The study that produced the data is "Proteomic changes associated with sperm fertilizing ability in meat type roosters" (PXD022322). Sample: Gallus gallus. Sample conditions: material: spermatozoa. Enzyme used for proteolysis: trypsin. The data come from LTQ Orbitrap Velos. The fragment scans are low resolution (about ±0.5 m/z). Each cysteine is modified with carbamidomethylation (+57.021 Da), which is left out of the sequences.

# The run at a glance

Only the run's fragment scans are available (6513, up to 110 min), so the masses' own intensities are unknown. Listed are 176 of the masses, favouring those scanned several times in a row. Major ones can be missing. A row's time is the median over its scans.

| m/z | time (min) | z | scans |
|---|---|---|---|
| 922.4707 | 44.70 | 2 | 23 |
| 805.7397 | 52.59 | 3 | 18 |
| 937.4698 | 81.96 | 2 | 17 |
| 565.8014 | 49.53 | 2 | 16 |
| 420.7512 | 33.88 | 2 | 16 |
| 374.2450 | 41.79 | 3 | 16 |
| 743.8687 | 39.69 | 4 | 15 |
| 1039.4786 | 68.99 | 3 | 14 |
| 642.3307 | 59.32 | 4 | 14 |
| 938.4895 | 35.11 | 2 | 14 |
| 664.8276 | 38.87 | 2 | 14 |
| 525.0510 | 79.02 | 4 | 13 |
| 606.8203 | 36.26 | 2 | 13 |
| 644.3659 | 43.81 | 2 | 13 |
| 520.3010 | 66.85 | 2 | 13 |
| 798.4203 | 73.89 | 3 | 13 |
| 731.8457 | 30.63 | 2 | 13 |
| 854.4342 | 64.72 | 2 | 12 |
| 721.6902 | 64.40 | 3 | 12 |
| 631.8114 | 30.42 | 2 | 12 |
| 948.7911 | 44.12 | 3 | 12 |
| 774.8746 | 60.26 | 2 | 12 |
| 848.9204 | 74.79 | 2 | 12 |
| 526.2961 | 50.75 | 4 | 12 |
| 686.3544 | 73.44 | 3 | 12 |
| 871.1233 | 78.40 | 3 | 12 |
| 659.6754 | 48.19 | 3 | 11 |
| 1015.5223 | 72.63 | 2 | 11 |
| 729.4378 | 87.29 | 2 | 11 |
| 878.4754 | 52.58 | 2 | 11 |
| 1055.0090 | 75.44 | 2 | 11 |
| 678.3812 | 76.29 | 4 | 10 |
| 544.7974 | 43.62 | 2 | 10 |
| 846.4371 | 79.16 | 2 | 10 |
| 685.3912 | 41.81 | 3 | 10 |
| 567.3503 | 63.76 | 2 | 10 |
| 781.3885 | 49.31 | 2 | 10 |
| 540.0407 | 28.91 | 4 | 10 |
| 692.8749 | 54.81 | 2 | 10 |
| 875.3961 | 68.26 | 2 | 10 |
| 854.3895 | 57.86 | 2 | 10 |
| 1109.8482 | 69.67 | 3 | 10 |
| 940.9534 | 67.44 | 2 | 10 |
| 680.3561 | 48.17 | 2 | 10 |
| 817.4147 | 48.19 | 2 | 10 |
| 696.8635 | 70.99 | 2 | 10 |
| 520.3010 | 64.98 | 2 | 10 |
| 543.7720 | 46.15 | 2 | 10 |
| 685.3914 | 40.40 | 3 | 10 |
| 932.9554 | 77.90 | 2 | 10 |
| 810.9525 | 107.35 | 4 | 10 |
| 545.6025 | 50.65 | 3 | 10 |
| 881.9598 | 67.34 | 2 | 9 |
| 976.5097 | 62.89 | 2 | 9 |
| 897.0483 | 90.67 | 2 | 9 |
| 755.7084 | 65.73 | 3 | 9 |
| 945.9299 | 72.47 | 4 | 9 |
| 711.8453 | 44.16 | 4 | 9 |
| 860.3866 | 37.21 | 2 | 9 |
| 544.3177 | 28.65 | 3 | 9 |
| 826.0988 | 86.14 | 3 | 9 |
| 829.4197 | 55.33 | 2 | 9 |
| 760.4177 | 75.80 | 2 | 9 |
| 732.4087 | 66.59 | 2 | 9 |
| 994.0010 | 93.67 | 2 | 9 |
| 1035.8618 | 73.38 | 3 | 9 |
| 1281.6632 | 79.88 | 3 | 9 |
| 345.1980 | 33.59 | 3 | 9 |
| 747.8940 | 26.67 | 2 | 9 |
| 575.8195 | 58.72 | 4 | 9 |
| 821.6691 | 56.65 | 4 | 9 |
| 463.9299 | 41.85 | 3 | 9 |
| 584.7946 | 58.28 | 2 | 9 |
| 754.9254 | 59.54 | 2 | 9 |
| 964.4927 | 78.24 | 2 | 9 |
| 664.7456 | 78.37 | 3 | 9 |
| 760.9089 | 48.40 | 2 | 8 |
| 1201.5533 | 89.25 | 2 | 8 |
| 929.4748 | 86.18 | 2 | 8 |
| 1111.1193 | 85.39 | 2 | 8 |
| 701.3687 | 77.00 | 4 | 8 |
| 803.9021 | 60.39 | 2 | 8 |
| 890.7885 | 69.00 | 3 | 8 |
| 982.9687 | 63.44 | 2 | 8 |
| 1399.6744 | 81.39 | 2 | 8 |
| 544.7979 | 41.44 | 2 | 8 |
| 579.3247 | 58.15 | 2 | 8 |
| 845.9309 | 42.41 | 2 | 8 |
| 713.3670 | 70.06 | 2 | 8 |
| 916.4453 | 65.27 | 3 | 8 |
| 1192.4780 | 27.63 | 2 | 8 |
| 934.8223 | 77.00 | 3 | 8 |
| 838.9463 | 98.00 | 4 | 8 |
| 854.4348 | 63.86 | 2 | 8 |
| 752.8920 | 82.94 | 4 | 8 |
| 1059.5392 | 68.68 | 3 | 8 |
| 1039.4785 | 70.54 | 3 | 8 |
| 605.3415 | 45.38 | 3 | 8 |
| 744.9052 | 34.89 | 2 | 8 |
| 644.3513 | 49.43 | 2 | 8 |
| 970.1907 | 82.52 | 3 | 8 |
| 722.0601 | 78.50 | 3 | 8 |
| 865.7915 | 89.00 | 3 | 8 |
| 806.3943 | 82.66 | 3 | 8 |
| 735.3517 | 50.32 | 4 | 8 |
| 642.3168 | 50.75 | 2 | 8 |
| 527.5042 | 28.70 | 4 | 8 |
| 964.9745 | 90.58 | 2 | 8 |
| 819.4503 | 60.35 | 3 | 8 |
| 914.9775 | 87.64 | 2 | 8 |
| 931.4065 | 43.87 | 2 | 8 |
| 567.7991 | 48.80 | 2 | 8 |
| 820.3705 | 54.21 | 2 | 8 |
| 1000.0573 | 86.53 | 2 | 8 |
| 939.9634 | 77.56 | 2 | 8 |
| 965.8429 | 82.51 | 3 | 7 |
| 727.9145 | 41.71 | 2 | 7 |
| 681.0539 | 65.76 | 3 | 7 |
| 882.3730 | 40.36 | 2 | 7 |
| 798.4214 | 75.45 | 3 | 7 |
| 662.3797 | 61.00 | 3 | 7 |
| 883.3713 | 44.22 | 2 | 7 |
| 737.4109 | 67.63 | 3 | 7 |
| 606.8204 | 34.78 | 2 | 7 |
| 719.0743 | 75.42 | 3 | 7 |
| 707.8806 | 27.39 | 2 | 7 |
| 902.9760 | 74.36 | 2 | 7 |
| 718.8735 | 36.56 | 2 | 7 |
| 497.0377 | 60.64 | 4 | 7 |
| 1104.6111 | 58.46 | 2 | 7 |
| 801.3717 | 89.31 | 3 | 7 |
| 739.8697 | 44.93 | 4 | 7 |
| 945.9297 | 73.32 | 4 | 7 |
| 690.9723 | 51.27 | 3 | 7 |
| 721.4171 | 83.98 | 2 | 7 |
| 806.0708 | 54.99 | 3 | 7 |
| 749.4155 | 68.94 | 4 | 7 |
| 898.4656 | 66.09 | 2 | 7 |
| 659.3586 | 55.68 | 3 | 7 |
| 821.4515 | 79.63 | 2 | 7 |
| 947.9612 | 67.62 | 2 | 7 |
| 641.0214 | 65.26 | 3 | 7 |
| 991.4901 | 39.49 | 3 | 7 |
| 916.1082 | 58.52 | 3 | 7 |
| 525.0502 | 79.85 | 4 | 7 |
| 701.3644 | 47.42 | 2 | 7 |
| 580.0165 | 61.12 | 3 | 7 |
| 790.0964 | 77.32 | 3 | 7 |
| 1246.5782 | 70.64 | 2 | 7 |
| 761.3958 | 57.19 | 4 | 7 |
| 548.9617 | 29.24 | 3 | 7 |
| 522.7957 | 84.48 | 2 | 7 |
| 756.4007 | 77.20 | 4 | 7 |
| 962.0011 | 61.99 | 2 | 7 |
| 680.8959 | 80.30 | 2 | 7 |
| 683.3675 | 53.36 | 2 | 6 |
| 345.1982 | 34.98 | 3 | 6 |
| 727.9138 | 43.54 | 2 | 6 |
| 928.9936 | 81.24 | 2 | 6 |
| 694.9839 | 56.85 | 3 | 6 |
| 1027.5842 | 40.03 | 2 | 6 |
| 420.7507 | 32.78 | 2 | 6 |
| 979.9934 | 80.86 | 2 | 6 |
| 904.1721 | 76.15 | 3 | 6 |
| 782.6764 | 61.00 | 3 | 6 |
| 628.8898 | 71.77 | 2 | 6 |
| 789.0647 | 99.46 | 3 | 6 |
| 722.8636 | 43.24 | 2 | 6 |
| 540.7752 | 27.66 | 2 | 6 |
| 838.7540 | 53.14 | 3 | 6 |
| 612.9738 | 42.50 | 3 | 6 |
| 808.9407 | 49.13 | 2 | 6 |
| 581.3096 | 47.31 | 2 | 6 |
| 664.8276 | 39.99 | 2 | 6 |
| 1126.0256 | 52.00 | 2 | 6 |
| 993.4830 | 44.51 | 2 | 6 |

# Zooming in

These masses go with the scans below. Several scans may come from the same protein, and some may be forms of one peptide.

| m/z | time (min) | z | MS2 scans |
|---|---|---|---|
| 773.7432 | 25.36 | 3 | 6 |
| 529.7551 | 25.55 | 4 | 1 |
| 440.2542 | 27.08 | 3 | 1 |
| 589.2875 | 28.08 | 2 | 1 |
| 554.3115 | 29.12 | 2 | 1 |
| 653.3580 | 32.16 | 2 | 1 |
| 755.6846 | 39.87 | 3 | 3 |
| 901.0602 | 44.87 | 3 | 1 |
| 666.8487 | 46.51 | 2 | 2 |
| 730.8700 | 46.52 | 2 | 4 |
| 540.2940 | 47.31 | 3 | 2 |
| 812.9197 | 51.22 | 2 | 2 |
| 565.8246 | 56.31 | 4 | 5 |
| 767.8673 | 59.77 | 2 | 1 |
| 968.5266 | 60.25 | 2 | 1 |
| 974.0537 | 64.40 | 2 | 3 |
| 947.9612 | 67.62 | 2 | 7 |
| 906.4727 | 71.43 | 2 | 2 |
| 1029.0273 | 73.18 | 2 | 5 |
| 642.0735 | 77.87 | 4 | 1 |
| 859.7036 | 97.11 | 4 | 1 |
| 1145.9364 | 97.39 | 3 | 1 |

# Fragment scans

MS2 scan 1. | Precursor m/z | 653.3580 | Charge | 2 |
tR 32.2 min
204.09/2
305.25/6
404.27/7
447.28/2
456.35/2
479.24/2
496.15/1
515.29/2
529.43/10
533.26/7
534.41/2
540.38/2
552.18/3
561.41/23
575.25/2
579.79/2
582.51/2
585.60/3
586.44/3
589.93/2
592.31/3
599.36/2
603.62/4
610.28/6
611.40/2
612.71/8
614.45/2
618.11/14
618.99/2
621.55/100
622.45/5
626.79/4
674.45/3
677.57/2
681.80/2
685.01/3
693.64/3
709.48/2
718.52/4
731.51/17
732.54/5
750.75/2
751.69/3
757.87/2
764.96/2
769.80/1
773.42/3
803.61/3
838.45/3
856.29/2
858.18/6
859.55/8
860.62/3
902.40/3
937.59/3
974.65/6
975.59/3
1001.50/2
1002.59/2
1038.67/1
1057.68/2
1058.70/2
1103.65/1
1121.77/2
Assigned peaks:
y3 +TGK 305.25
y4 +V 404.27
y5 +E 533.26
y7 +VV 731.51
y8 +K 859.55
y9 +D 974.65
y10 +M[+15.9949] 1121.77
y10^2 561.41
y11^2 +L 618.11
b4 447.28
b5 +K 575.25
b6 +V 674.45
b7 +V 773.42
b8 +E 902.40
y6-H2O 614.45
y5 13C 534.41
y7 13C 732.54
y8 13C 860.62
y9 13C 975.59
Peptide matches:
1. ALM[+15.9949]DKVVEVTGK, probability 0.99

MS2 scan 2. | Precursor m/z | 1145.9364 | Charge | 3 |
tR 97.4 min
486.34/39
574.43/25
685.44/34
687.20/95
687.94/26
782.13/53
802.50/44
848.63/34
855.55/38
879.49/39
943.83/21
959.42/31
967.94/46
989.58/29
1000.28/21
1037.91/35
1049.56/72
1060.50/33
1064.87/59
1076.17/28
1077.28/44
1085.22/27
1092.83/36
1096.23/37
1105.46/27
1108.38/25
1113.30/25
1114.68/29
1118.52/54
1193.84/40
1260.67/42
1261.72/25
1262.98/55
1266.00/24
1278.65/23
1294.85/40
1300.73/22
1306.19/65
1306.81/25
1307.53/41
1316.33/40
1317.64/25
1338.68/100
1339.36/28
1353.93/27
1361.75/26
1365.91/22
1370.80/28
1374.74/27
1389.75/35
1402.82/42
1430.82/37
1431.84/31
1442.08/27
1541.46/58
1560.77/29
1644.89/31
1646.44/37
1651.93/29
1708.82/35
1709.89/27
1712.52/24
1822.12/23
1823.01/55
Assigned peaks:
y6 687.20
y7 +D 802.50
y9 +EE 1060.50
y10^2 +S 574.43
y11 +L 1260.67
y12 +E 1389.75
y14 +M[+15.9949]D 1651.93
y15 +G 1708.82
y16 +L 1822.12
y17^2 +I 967.94
y23^2 1294.85
y24^2 +S 1338.68
y26^3 +YK 989.58
y27^2 +D 1541.46
b7 848.63
b12 1430.82
b11-NH3 1300.73
y29^3 or y20-NH3^2 1108.38
b11 or b23^2 1317.64
y11 13C 1261.72
b12 13C 1431.84
y15 13C 1709.89
Peptide matches:
1. ILQDYKSLQDIIAILGM[+15.9949]DELSEEDKLTVAR, probability 0.99

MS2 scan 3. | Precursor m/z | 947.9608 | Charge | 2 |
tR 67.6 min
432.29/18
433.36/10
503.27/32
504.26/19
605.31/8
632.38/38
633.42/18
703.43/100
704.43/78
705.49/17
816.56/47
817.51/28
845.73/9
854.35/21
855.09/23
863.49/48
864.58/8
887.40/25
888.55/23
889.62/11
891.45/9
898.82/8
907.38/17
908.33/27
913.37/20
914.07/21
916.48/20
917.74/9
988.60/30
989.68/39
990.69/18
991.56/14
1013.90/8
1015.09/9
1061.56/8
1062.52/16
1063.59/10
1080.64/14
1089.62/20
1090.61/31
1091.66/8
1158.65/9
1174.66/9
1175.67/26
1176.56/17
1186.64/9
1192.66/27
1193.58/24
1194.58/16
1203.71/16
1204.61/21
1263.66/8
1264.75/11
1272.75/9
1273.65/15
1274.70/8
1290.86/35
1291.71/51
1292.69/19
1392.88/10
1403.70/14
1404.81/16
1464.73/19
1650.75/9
Assigned peaks:
y9 988.60
y12 +SMG 1263.66
b8 907.38
y11-H2O 1158.65
b5 or y12^2 632.38
Peptide matches:
1. M[+15.9949]REAQSMGKEALADSVR, probability 0.90

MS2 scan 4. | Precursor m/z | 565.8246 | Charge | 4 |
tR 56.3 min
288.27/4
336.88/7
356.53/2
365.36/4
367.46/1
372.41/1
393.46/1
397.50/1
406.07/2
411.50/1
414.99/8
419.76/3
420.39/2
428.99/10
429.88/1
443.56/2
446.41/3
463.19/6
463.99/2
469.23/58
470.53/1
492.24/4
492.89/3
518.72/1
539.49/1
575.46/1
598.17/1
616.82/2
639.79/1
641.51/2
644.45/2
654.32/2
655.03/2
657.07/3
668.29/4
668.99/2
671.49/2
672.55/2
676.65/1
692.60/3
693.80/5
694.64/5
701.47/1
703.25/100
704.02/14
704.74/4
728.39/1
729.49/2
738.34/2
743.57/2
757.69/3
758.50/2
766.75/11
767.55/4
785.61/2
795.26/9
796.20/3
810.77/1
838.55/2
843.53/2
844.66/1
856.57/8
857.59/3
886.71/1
Assigned peaks:
y4 446.41
y13^2 703.25
y13^3 469.23
b8 785.61
b9 +A 856.57
b9^2 428.99
b13^2 668.29
b15^2 +PV 766.75
b16^2 +G 795.26
b9 13C 857.59
Peptide matches:
1. GQKVLDSGAPIRIPVGPETLGR, probability 0.99

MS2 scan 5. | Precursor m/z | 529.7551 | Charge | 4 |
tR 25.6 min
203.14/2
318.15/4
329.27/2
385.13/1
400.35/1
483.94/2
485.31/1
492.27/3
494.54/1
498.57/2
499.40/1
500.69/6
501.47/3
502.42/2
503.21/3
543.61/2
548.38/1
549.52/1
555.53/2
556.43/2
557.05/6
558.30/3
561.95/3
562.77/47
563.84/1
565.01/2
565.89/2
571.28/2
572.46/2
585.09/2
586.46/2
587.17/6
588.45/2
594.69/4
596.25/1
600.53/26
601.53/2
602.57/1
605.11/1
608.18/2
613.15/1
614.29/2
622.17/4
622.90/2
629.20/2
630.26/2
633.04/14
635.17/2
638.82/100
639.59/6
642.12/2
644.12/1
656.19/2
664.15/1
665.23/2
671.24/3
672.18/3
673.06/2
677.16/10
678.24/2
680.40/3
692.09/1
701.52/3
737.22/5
Assigned peaks:
y17^3 562.77
y18^3 +L 600.53
y19^3 +D 638.82
y20^3 +D 677.16
b3 +SDD 318.15
b7 701.52
y19-H2O^3 or y19-NH3^3 633.04
Peptide matches:
1. SDDLGRGGDNESKLTGNAGPR, probability 0.99

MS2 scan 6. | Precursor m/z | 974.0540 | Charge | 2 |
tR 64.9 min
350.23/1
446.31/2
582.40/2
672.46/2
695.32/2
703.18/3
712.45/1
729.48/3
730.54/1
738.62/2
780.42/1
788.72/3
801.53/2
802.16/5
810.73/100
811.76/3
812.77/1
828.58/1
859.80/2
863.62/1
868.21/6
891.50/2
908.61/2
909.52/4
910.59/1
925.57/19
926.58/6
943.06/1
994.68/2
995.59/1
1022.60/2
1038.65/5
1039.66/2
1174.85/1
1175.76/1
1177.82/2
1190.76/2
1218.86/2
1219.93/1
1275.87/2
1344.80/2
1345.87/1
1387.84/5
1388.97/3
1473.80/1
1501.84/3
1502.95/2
Assigned peaks:
y4 446.31
y7 +GPE 729.48
y9 +PV 925.57
y10 +I 1038.65
y13^2 +PIR 703.18
y16^2 +SGA 810.73
y17^2 +D 868.21
b9 909.52
b10 +I 1022.60
b13 +PVG 1275.87
b15 +PE 1501.84
y13-NH3 1387.84
y16-H2O^2 801.53
a12 1190.76
y7 13C 730.54
b9 13C 910.59
y9 13C 926.58
y10 13C 1039.66
y13-NH3 13C 1388.97
b15 13C 1502.95
Peptide matches:
1. VLDSGAPIRIPVGPETLGR, probability 0.99

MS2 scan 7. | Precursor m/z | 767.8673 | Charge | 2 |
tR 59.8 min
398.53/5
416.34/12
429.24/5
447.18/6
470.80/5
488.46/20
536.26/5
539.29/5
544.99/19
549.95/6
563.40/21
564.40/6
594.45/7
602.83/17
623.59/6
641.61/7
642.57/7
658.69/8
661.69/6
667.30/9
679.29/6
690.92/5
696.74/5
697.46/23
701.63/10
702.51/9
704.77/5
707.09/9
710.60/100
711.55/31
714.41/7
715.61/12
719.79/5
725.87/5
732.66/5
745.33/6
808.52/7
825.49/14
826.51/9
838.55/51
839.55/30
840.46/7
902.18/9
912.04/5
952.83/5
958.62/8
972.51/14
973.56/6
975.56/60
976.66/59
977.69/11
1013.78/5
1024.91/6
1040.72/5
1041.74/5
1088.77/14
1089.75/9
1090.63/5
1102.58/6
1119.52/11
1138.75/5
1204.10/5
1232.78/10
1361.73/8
Assigned peaks:
y3 +LQR 416.34
y4 +F 563.40
y6 +QF 838.55
y7 +H 975.56
y7^2 488.46
y8 +I 1088.77
y8^2 544.99
b4 447.18
b6 +IH 697.46
b7 +Q 825.49
b8 +F 972.51
b9 +F 1119.52
b10 +L 1232.78
y7-NH3 958.62
y11-H2O^2 701.63
b4-H2O 429.24
b6-H2O 679.29
b7-NH3 808.52
b9-NH3 1102.58
y5 or y11^2 710.60
y4 13C 564.40
b7 13C 826.51
y6 13C 839.55
b8 13C 973.56
y8 13C 1089.75
Peptide matches:
1. DSEDIHQFFLQR, probability 0.99

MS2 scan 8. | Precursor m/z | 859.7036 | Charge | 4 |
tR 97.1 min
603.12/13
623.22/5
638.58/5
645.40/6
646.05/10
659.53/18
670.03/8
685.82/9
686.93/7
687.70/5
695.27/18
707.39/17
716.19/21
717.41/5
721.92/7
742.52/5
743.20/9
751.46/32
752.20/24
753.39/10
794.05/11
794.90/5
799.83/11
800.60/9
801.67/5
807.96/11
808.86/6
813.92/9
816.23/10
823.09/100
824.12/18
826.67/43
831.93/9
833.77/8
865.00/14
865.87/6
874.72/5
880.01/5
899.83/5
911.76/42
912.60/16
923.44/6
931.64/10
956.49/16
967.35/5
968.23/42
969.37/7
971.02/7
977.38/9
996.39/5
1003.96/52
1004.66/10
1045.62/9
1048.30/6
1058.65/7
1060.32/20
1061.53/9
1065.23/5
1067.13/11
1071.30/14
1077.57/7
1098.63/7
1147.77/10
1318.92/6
Assigned peaks:
y8 931.64
y10 +SE 1147.77
y14^2 826.67
y16^2 +LG 911.76
y17^2 +I 968.23
y18^2 +A 1003.96
b10^2 603.12
b11^2 +I 659.53
b12^2 +I 716.19
b13^2 +A 751.46
b14^2 +I 807.96
b15^2 +L 865.00
y19^2 or y9 1060.32
Peptide matches:
1. ILQDYKSLQDIIAILGM[+15.9949]DELSEEDKLTVAR, probability 0.90

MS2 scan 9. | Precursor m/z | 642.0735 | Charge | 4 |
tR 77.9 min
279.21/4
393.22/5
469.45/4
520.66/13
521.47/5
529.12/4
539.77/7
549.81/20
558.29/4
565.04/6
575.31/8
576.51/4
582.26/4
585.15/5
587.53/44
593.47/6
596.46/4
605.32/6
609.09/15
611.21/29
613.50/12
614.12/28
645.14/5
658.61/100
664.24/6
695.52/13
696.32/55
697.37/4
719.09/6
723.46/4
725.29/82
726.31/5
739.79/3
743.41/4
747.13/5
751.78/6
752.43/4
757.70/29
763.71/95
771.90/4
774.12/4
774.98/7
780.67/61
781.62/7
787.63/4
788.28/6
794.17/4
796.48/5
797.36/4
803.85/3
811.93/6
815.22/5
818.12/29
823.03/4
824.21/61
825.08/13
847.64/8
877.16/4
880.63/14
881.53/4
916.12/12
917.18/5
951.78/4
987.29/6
Assigned peaks:
y6 614.12
y7 +E 743.41
y13^2 695.52
y15^2 +GL 780.67
y15^3 520.66
y16^2 +S 824.21
y16^3 549.81
y17^3 +I 587.53
y18^2 +A 916.12
y18^3 611.21
y20^3 +AA 658.61
y21^3 +I 696.32
y22^3 +S 725.29
y23^3 +D 763.71
y24^3 +Y 818.12
b4 393.22
b7 +SIA 664.24
y17^2 or y8 880.63
Peptide matches:
1. GGYDSIAAAISGLTHITGHEGGEPVR, probability 0.99

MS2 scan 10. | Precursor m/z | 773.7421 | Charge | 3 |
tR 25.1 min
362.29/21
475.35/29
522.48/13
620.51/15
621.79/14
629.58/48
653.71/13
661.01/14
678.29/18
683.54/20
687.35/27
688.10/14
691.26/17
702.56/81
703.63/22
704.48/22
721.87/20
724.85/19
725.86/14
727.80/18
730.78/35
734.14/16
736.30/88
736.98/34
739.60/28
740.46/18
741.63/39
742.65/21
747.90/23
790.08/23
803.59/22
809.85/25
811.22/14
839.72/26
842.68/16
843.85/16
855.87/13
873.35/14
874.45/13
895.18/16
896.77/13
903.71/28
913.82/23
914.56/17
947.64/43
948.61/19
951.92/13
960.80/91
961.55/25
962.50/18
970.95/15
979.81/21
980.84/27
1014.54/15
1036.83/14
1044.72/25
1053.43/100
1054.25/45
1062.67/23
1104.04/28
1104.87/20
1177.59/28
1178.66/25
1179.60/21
Assigned peaks:
y3 +NTK 362.29
y4 +I 475.35
y6 +QV 702.56
y7 +T 803.59
y9 +GS 947.64
y10 +D 1062.67
y11 +D 1177.59
y14^2 +ATK 739.60
y15^2 +T 790.08
y16^2 +V 839.72
y17^2 +Q 903.71
y18^2 +N 960.80
y20^2 +GK 1053.43
y21^3 +T 736.30
b7 741.63
b8 +T 842.68
b12^2 629.58
b19^2 979.81
b20^2 +N 1036.83
y12^2 or b19^3 653.71
y6 13C 703.63
b7 13C 742.65
y9 13C 948.61
y11 13C 1178.66
Peptide matches:
1. ITGKNQVTATKDDGSTQVINTK, probability 0.99

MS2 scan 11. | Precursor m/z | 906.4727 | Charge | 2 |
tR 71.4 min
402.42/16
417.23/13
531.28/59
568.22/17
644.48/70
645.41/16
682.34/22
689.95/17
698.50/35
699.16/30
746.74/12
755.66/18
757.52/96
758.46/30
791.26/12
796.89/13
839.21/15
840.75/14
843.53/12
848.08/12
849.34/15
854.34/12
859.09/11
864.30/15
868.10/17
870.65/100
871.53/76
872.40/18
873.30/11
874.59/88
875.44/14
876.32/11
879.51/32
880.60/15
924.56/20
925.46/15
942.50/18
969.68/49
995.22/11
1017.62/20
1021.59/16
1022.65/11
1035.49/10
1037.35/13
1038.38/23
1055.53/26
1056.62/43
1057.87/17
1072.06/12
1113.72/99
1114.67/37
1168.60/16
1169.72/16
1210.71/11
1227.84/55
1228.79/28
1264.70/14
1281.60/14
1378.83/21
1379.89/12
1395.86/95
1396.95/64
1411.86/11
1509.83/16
Assigned peaks:
y3 +NLR 402.42
y4 +E 531.28
y5 +L 644.48
y6 +L 757.52
y7 +I 870.65
y8 +V 969.68
y9 +S 1056.62
y10 +G 1113.72
y11 +N 1227.84
y13 +PA 1395.86
y13^2 698.50
y14 +N 1509.83
y14^2 755.66
y15^2 +A 791.26
b4 417.23
b9 843.53
b10 +V 942.50
b11 +I 1055.53
b12 +L 1168.60
b13 +L 1281.60
y11-NH3 1210.71
y13-NH3 1378.83
b6-NH3 568.22
b7-NH3 682.34
b13-NH3 1264.70
y5 13C 645.41
y6 13C 758.46
y10 13C 1114.67
y11 13C 1228.79
y13-NH3 13C 1379.89
y13 13C 1396.95
Peptide matches:
1. ACANPANGSVILLENLR, probability 0.99

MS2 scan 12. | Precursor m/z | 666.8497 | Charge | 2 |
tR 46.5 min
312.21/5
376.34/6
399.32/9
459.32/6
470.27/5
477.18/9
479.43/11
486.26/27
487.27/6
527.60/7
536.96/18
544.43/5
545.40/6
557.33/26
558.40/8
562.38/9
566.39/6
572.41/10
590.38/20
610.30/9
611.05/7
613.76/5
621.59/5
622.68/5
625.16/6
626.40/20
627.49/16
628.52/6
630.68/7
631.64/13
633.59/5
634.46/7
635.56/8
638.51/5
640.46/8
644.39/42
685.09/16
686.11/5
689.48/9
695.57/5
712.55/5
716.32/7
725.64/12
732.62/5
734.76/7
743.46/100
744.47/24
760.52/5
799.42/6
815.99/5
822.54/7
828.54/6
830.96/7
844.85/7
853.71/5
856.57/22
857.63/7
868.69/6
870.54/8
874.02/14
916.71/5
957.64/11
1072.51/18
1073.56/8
Assigned peaks:
y3 +HSR 399.32
y4 +S 486.26
y5 +A 557.33
y6 +S 644.39
y7 +V 743.46
y8 +L 856.57
y9 +T 957.64
y9^2 479.43
y10 +D 1072.51
y10^2 536.96
y11^2 +F 610.30
b3 +LFD 376.34
b4 +T 477.18
b5 +L 590.38
b6 +V 689.48
y6-H2O 626.40
b4-H2O 459.32
b5-H2O 572.41
a5 562.38
y4 13C 487.27
y5 13C 558.40
y7 13C 744.47
y8 13C 857.63
y10 13C 1073.56
Peptide matches:
1. LFDTLVSASHSR, probability 0.99

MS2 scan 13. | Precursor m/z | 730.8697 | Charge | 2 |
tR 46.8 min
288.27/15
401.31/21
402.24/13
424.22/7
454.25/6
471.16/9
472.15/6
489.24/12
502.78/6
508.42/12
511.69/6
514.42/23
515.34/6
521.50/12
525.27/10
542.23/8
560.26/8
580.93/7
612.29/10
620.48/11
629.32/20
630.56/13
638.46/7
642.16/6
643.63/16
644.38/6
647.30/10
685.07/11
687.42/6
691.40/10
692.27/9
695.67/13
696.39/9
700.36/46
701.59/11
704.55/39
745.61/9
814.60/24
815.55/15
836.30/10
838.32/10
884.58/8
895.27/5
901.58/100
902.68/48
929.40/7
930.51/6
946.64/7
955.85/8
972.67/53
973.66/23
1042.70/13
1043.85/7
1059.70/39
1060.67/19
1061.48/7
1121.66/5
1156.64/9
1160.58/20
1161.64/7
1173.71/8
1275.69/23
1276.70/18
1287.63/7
Assigned peaks:
y2 +LR 288.27
y3 +L 401.31
y4 +L 514.42
y6 +GE 700.36
y7 +N 814.60
y8 +S 901.58
y9 +A 972.67
y10 +S 1059.70
y11 +T 1160.58
y11^2 580.93
y12 +D 1275.69
y12^2 638.46
b4 402.24
b5 +S 489.24
b6 +A 560.26
b7 +S 647.30
b12 1173.71
y8-NH3 884.58
y10-H2O^2 521.50
b5-H2O 471.16
b6-H2O 542.23
b7-H2O 629.32
b10-H2O 929.40
b12-NH3 1156.64
y4 13C 515.34
y7 13C 815.55
y8 13C 902.68
y9 13C 973.66
y10 13C 1060.67
y11 13C 1161.64
y12 13C 1276.70
Peptide matches:
1. GQDTSASNGELLLR, probability 0.99

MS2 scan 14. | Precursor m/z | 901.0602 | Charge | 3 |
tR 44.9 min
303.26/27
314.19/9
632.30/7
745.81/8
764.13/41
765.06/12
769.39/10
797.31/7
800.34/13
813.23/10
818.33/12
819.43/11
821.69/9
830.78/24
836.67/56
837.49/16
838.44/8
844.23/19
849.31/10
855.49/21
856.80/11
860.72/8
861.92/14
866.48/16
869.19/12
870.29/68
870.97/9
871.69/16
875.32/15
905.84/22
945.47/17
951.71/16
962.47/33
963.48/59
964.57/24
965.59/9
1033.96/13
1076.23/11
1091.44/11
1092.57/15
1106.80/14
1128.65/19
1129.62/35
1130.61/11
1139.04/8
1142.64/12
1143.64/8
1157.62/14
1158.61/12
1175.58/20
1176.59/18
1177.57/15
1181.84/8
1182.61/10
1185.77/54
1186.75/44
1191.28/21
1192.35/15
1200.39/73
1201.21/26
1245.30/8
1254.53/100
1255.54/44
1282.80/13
Assigned peaks:
y2 +QR 303.26
y5 +VDD 632.30
y6 +W 818.33
y8 +GS 962.47
y9 +E 1091.44
y10 +Y 1254.53
y13^2 +GSK 764.13
y14^2 +D 821.69
y16^2 +YP 951.71
y18^2 +FY 1106.80
y20^2 +GT 1185.77
y21^3 +H 836.67
y22^2 +G 1282.80
b8 963.48
b10 +PD 1175.58
b20^2 1142.64
b21^2 +D 1200.39
y21-H2O^2 1245.30
b3-H2O 314.19
b19-H2O^2 1076.23
b21-H2O^2 1191.28
y15^2 or b15^2 870.29
b8-H2O or y8-NH3 945.47
b8 13C 964.57
b10 13C 1176.59
y10 13C 1255.54
Peptide matches:
1. HGHGTFYYPDGSKYEGSWVDDQR, probability 0.99

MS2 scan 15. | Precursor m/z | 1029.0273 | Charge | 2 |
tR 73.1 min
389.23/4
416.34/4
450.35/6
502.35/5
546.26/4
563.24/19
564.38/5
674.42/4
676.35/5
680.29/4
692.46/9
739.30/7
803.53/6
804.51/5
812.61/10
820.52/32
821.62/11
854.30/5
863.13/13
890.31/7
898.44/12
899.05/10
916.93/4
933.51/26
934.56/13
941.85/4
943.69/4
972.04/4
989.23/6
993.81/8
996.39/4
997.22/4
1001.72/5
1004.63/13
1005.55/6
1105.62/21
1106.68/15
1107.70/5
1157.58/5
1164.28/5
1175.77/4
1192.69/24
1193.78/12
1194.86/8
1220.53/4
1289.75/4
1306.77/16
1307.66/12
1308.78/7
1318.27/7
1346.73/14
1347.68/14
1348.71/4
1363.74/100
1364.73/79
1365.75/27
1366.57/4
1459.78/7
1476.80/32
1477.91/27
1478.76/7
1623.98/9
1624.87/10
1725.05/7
Assigned peaks:
y5 563.24
y6 +L 676.35
y17^2 898.44
y5-NH3 546.26
y12-H2O 1306.77
b13-H2O 1363.74
b14-H2O 1476.80
a10 1004.63
y5 13C 564.38
y12-H2O 13C 1307.66
b13-H2O 13C 1364.73
b14-H2O 13C 1477.91
Peptide matches:
1. TCIGVTTVLSM[+15.9949]TTLMIGSR, probability 0.40
2. TCIGVTTVLSMTTLM[+15.9949]IGSR, probability 0.05
The doubt is over which residue is modified.

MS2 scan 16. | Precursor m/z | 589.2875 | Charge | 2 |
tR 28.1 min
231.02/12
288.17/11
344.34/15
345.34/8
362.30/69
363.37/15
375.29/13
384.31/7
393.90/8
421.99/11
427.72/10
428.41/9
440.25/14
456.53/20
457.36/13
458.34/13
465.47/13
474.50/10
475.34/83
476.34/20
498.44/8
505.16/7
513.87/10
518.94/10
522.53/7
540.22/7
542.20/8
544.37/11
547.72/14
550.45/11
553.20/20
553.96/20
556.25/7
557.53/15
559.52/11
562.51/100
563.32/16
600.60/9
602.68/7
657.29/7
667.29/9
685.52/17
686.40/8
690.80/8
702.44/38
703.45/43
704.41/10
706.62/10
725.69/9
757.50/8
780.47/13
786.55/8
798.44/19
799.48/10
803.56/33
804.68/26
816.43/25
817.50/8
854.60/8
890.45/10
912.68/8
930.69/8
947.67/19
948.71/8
Relative to scan 10, the neutral mass is about 1141.64 Da lighter. Shared peaks include scan 10's y3, y4, y6, y7 and y9.
Assigned peaks:
y3 +NTK 362.30
y4 +I 475.34
y6 +QV 702.44
y7 +T 803.56
y8 +S 890.45
y9 +G 947.67
y9^2 474.50
b2 +DD 231.02
b3 +G 288.17
b4 +S 375.29
b7 +TQV 703.45
b8 +I 816.43
y5-H2O 556.25
y7-NH3 786.55
b8-H2O 798.44
b5-H2O or y4-NH3 458.34
y6-NH3 or b7-H2O 685.52
b9 or y9-NH3 930.69
y3 13C 363.37
b7 13C 704.41
b8 13C 817.50
y9 13C 948.71
Peptide matches:
1. DDGSTQVINTK, probability 0.99

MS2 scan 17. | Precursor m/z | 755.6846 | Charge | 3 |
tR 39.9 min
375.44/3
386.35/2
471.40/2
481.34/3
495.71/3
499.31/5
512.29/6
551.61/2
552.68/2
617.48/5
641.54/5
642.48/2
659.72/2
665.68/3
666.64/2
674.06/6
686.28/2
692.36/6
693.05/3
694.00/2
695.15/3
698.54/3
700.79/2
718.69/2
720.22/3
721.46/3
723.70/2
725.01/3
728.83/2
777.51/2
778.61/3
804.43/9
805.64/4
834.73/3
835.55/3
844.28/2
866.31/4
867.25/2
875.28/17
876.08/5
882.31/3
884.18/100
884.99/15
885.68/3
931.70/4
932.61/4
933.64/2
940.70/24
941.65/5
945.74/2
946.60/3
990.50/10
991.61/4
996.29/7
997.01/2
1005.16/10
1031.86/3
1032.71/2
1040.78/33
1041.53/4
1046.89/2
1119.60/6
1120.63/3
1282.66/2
Assigned peaks:
y4 512.29
y6 +YE 804.43
y8 +GE 990.50
y9 +E 1119.60
y10 +Y 1282.66
y13^2 +GDT 778.61
y14^2 +N 835.55
y15^2 +P 884.18
y16^2 +L 940.70
y17^2 +E 1005.16
y18^2 +A 1040.78
b5 499.31
b5-H2O 481.34
y15-H2O^2 or y15-NH3^2 875.28
y8 13C 991.61
y9 13C 1120.63
Peptide matches:
1. GKAELPNGDTYEGEYEHSLR, probability 0.99

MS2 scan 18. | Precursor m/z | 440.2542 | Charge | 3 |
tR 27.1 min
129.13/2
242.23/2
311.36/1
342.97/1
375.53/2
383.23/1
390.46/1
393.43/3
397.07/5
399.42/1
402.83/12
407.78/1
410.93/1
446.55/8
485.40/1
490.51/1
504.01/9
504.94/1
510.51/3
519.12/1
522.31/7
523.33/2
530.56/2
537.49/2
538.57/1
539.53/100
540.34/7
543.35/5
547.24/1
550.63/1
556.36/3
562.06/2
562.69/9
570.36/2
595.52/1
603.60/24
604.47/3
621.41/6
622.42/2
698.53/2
Assigned peaks:
y4 522.31
y5 +V 621.41
y6^2 +K 375.53
y8^2 +AA 446.55
y9^2 +D 504.01
y10^2 +A 539.53
y11^2 +K 603.60
y11^3 402.83
b2 +IK 242.23
y4 13C 523.33
y5 13C 622.42
Peptide matches:
1. IKADAAKVEAFR, probability 0.99

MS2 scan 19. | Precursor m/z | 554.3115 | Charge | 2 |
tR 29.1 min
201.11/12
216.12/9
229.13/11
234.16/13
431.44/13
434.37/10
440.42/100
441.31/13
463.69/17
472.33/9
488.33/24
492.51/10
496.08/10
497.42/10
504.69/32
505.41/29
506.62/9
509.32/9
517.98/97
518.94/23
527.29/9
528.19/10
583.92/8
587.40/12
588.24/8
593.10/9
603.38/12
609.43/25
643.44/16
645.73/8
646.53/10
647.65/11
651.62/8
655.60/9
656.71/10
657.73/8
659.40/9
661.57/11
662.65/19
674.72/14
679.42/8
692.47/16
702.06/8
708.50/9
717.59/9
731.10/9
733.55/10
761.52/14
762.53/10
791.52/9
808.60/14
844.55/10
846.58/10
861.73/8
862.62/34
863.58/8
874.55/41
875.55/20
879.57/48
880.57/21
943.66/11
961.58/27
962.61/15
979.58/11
Assigned peaks:
y2 +SK 234.16
y4 +SL 434.37
y5 +A 505.41
y6 +R 661.57
y7 +F 808.60
y8 +A 879.57
y8^2 440.42
y9^2 +E 504.69
b2 +VE 229.13
b5 +AFR 603.38
b7 +AS 761.52
b8 +L 874.55
b9 +S 961.58
y5-NH3 488.33
y6-H2O 643.44
y7-NH3 791.52
b9-H2O 943.66
a2 201.11
b8 13C 875.55
y8 13C 880.57
b9 13C 962.61
Peptide matches:
1. VEAFRASLSK, probability 0.99

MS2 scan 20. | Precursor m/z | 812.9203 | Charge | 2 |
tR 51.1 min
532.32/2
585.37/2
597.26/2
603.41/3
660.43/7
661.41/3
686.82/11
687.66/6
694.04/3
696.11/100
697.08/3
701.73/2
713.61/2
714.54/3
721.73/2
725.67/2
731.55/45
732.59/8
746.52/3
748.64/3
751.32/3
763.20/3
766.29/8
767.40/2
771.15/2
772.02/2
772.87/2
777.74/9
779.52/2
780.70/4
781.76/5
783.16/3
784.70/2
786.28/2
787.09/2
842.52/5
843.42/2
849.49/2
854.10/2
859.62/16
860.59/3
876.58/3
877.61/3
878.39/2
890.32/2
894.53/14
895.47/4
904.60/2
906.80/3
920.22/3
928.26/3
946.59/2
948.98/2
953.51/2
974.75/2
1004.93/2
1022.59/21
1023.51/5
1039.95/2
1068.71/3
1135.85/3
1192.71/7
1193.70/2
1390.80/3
Assigned peaks:
y7 731.55
y8 +Q 859.62
y9 +Y 1022.59
y11 +GL 1192.71
y13 +PT 1390.80
y13^2 696.11
b6 603.41
b7 +Y 766.29
b8 +Q 894.53
y7-NH3 714.54
y8-NH3 842.52
y13-H2O^2 686.82
b6-H2O 585.37
b8-H2O 876.58
y7 13C 732.59
b7 13C 767.40
y8-NH3 13C 843.42
y8 13C 860.59
b8 13C 895.47
y9 13C 1023.51
y11 13C 1193.70
Peptide matches:
1. YAPTGLYQPGTITSR, probability 0.90

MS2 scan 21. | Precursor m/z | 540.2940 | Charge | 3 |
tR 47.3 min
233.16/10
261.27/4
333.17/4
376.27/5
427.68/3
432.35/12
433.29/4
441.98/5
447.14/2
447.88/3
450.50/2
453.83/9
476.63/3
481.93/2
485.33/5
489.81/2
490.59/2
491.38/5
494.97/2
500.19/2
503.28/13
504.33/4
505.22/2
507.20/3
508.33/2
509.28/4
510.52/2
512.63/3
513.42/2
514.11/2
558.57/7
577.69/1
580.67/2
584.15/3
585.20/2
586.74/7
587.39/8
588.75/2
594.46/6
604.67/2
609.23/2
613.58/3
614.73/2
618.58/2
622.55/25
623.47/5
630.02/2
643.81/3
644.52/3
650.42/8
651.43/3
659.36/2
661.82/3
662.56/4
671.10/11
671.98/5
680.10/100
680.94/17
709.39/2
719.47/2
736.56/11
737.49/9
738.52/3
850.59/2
Assigned peaks:
y3 +ASR 333.17
y4 +V 432.35
y5 +A 503.28
y6 +F 650.42
y8 +LS 850.59
y10^2 +HK 558.57
y12^2 +AG 622.55
y13^2 +D 680.10
y13^3 453.83
y14^2 +L 736.56
b2 +FL 261.27
b3 +D 376.27
b8^2 441.98
b11^2 +SFA 594.46
a2 233.16
y13-H2O^2 or b13-NH3^2 671.10
y4 13C 433.29
y6 13C 651.43
Peptide matches:
1. FLDAGHKLSFAVASR, probability 0.99

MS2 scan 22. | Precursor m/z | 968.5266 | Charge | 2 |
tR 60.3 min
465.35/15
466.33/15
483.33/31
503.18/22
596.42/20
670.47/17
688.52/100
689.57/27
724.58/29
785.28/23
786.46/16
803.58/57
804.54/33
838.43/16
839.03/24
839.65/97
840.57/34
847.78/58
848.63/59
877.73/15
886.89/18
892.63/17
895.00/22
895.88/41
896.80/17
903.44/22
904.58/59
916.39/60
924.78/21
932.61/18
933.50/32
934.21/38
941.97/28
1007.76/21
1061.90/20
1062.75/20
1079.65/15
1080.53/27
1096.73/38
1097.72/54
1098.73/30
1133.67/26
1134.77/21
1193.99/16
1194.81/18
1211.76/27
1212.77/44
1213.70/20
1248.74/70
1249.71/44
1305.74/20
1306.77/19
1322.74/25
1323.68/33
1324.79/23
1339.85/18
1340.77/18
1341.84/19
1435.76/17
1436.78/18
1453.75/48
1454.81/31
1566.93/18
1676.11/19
Assigned peaks:
y6 688.52
y7 +N[+0.9840] 803.58
y9 +FF 1097.72
y10 +D 1212.77
y11 +Q 1340.77
y12 +L 1453.75
y13 +L 1566.93
b4 483.33
b5 +L 596.42
b6 +Q 724.58
b7 +D 839.65
b9 +FF 1133.67
b10 +N[+0.9840] 1248.74
b11 +G 1305.74
b14 +KEL 1676.11
b15^2 +N 895.88
y6-H2O 670.47
y8-H2O 932.61
y9-H2O 1079.65
y11-H2O 1322.74
y12-NH3 1436.78
b4-H2O 465.35
y6 13C 689.57
y7 13C 804.54
b7 13C 840.57
y9 13C 1098.73
b9 13C 1134.77
y10 13C 1213.70
b10 13C 1249.71
b11 13C 1306.77
y11 13C 1341.84
y12 13C 1454.81
Peptide matches:
1. IQKLLQDFFN[+0.9840]GKELNK, probability 0.99

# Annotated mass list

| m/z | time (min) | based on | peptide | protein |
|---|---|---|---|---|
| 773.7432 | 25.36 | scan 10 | ITGKNQVTATKDDGSTQVINTK | DLD |
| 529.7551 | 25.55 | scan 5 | SDDLGRGGDNESKLTGNAGPR | SOD1 |
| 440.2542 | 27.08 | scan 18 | IKADAAKVEAFR | PGK |
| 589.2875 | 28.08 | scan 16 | DDGSTQVINTK | DLD |
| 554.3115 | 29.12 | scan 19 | VEAFRASLSK | PGK |
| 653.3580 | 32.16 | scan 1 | ALM[+15.9949]DKVVEVTGK | PGK |
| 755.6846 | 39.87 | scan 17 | GKAELPNGDTYEGEYEHSLR | RSPH1 |
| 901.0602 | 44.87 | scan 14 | HGHGTFYYPDGSKYEGSWVDDQR | RSPH1 |
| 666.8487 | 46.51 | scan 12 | LFDTLVSASHSR | EFCAB1 |
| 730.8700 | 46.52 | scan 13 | GQDTSASNGELLLR | MPI |
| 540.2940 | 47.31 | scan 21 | FLDAGHKLSFAVASR | PDIA3 |
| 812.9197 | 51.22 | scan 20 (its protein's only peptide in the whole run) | YAPTGLYQPGTITSR | EFHC2 (rests on one peptide) |
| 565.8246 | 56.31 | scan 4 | GQKVLDSGAPIRIPVGPETLGR | ATP5F1B |
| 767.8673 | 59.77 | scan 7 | DSEDIHQFFLQR | NPEPPS |
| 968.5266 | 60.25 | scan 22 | IQKLLQDFFN[+0.9840]GKELNK | HSPA8 (or a close relative) |
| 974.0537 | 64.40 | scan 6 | VLDSGAPIRIPVGPETLGR | ATP5F1B |
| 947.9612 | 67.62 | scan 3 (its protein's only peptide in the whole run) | M[+15.9949]REAQSMGKEALADSVR | ULK3 (rests on one peptide) |
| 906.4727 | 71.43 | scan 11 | ACANPANGSVILLENLR | PGK |
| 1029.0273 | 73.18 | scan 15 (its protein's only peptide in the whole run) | TCIGVTTVLSM[+15.9949]TTLMIGSR (only a guess) | GABRP, if the peptide is right (rests on one peptide) |
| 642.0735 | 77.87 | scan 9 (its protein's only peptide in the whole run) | GGYDSIAAAISGLTHITGHEGGEPVR | SUGCT (rests on one peptide) |
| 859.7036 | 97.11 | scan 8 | ILQDYKSLQDIIAILGM[+15.9949]DELSEEDKLTVAR | ATP5F1B |
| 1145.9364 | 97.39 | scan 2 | ILQDYKSLQDIIAILGM[+15.9949]DELSEEDKLTVAR | ATP5F1B |

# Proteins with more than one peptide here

- Scans 1, 11, 18 and 19: 4 peptides of Phosphoglycerate kinase (PGK, P51903). These scans cover residues 107-123, 140-156 and 354-365 of its 417 residues.
- Scans 2, 4, 6 and 8: 3 peptides of ATP synthase F(1) complex catalytic subunit beta, mitochondrial (ATP5F1B, Q5ZLC5). These scans cover residues 127-148 and 432-461 of its 533 residues.
- Scans 10 and 16: 2 peptides of Dihydrolipoyl dehydrogenase (DLD, A0A8V0Y1C8). These scans cover residues 155-176 of its 508 residues.
- Scans 14 and 17: 2 peptides of Radial spoke head 1 homolog (RSPH1, A0A8V0Y3Q6). These scans cover residues 42-61 and 85-107 of its 346 residues.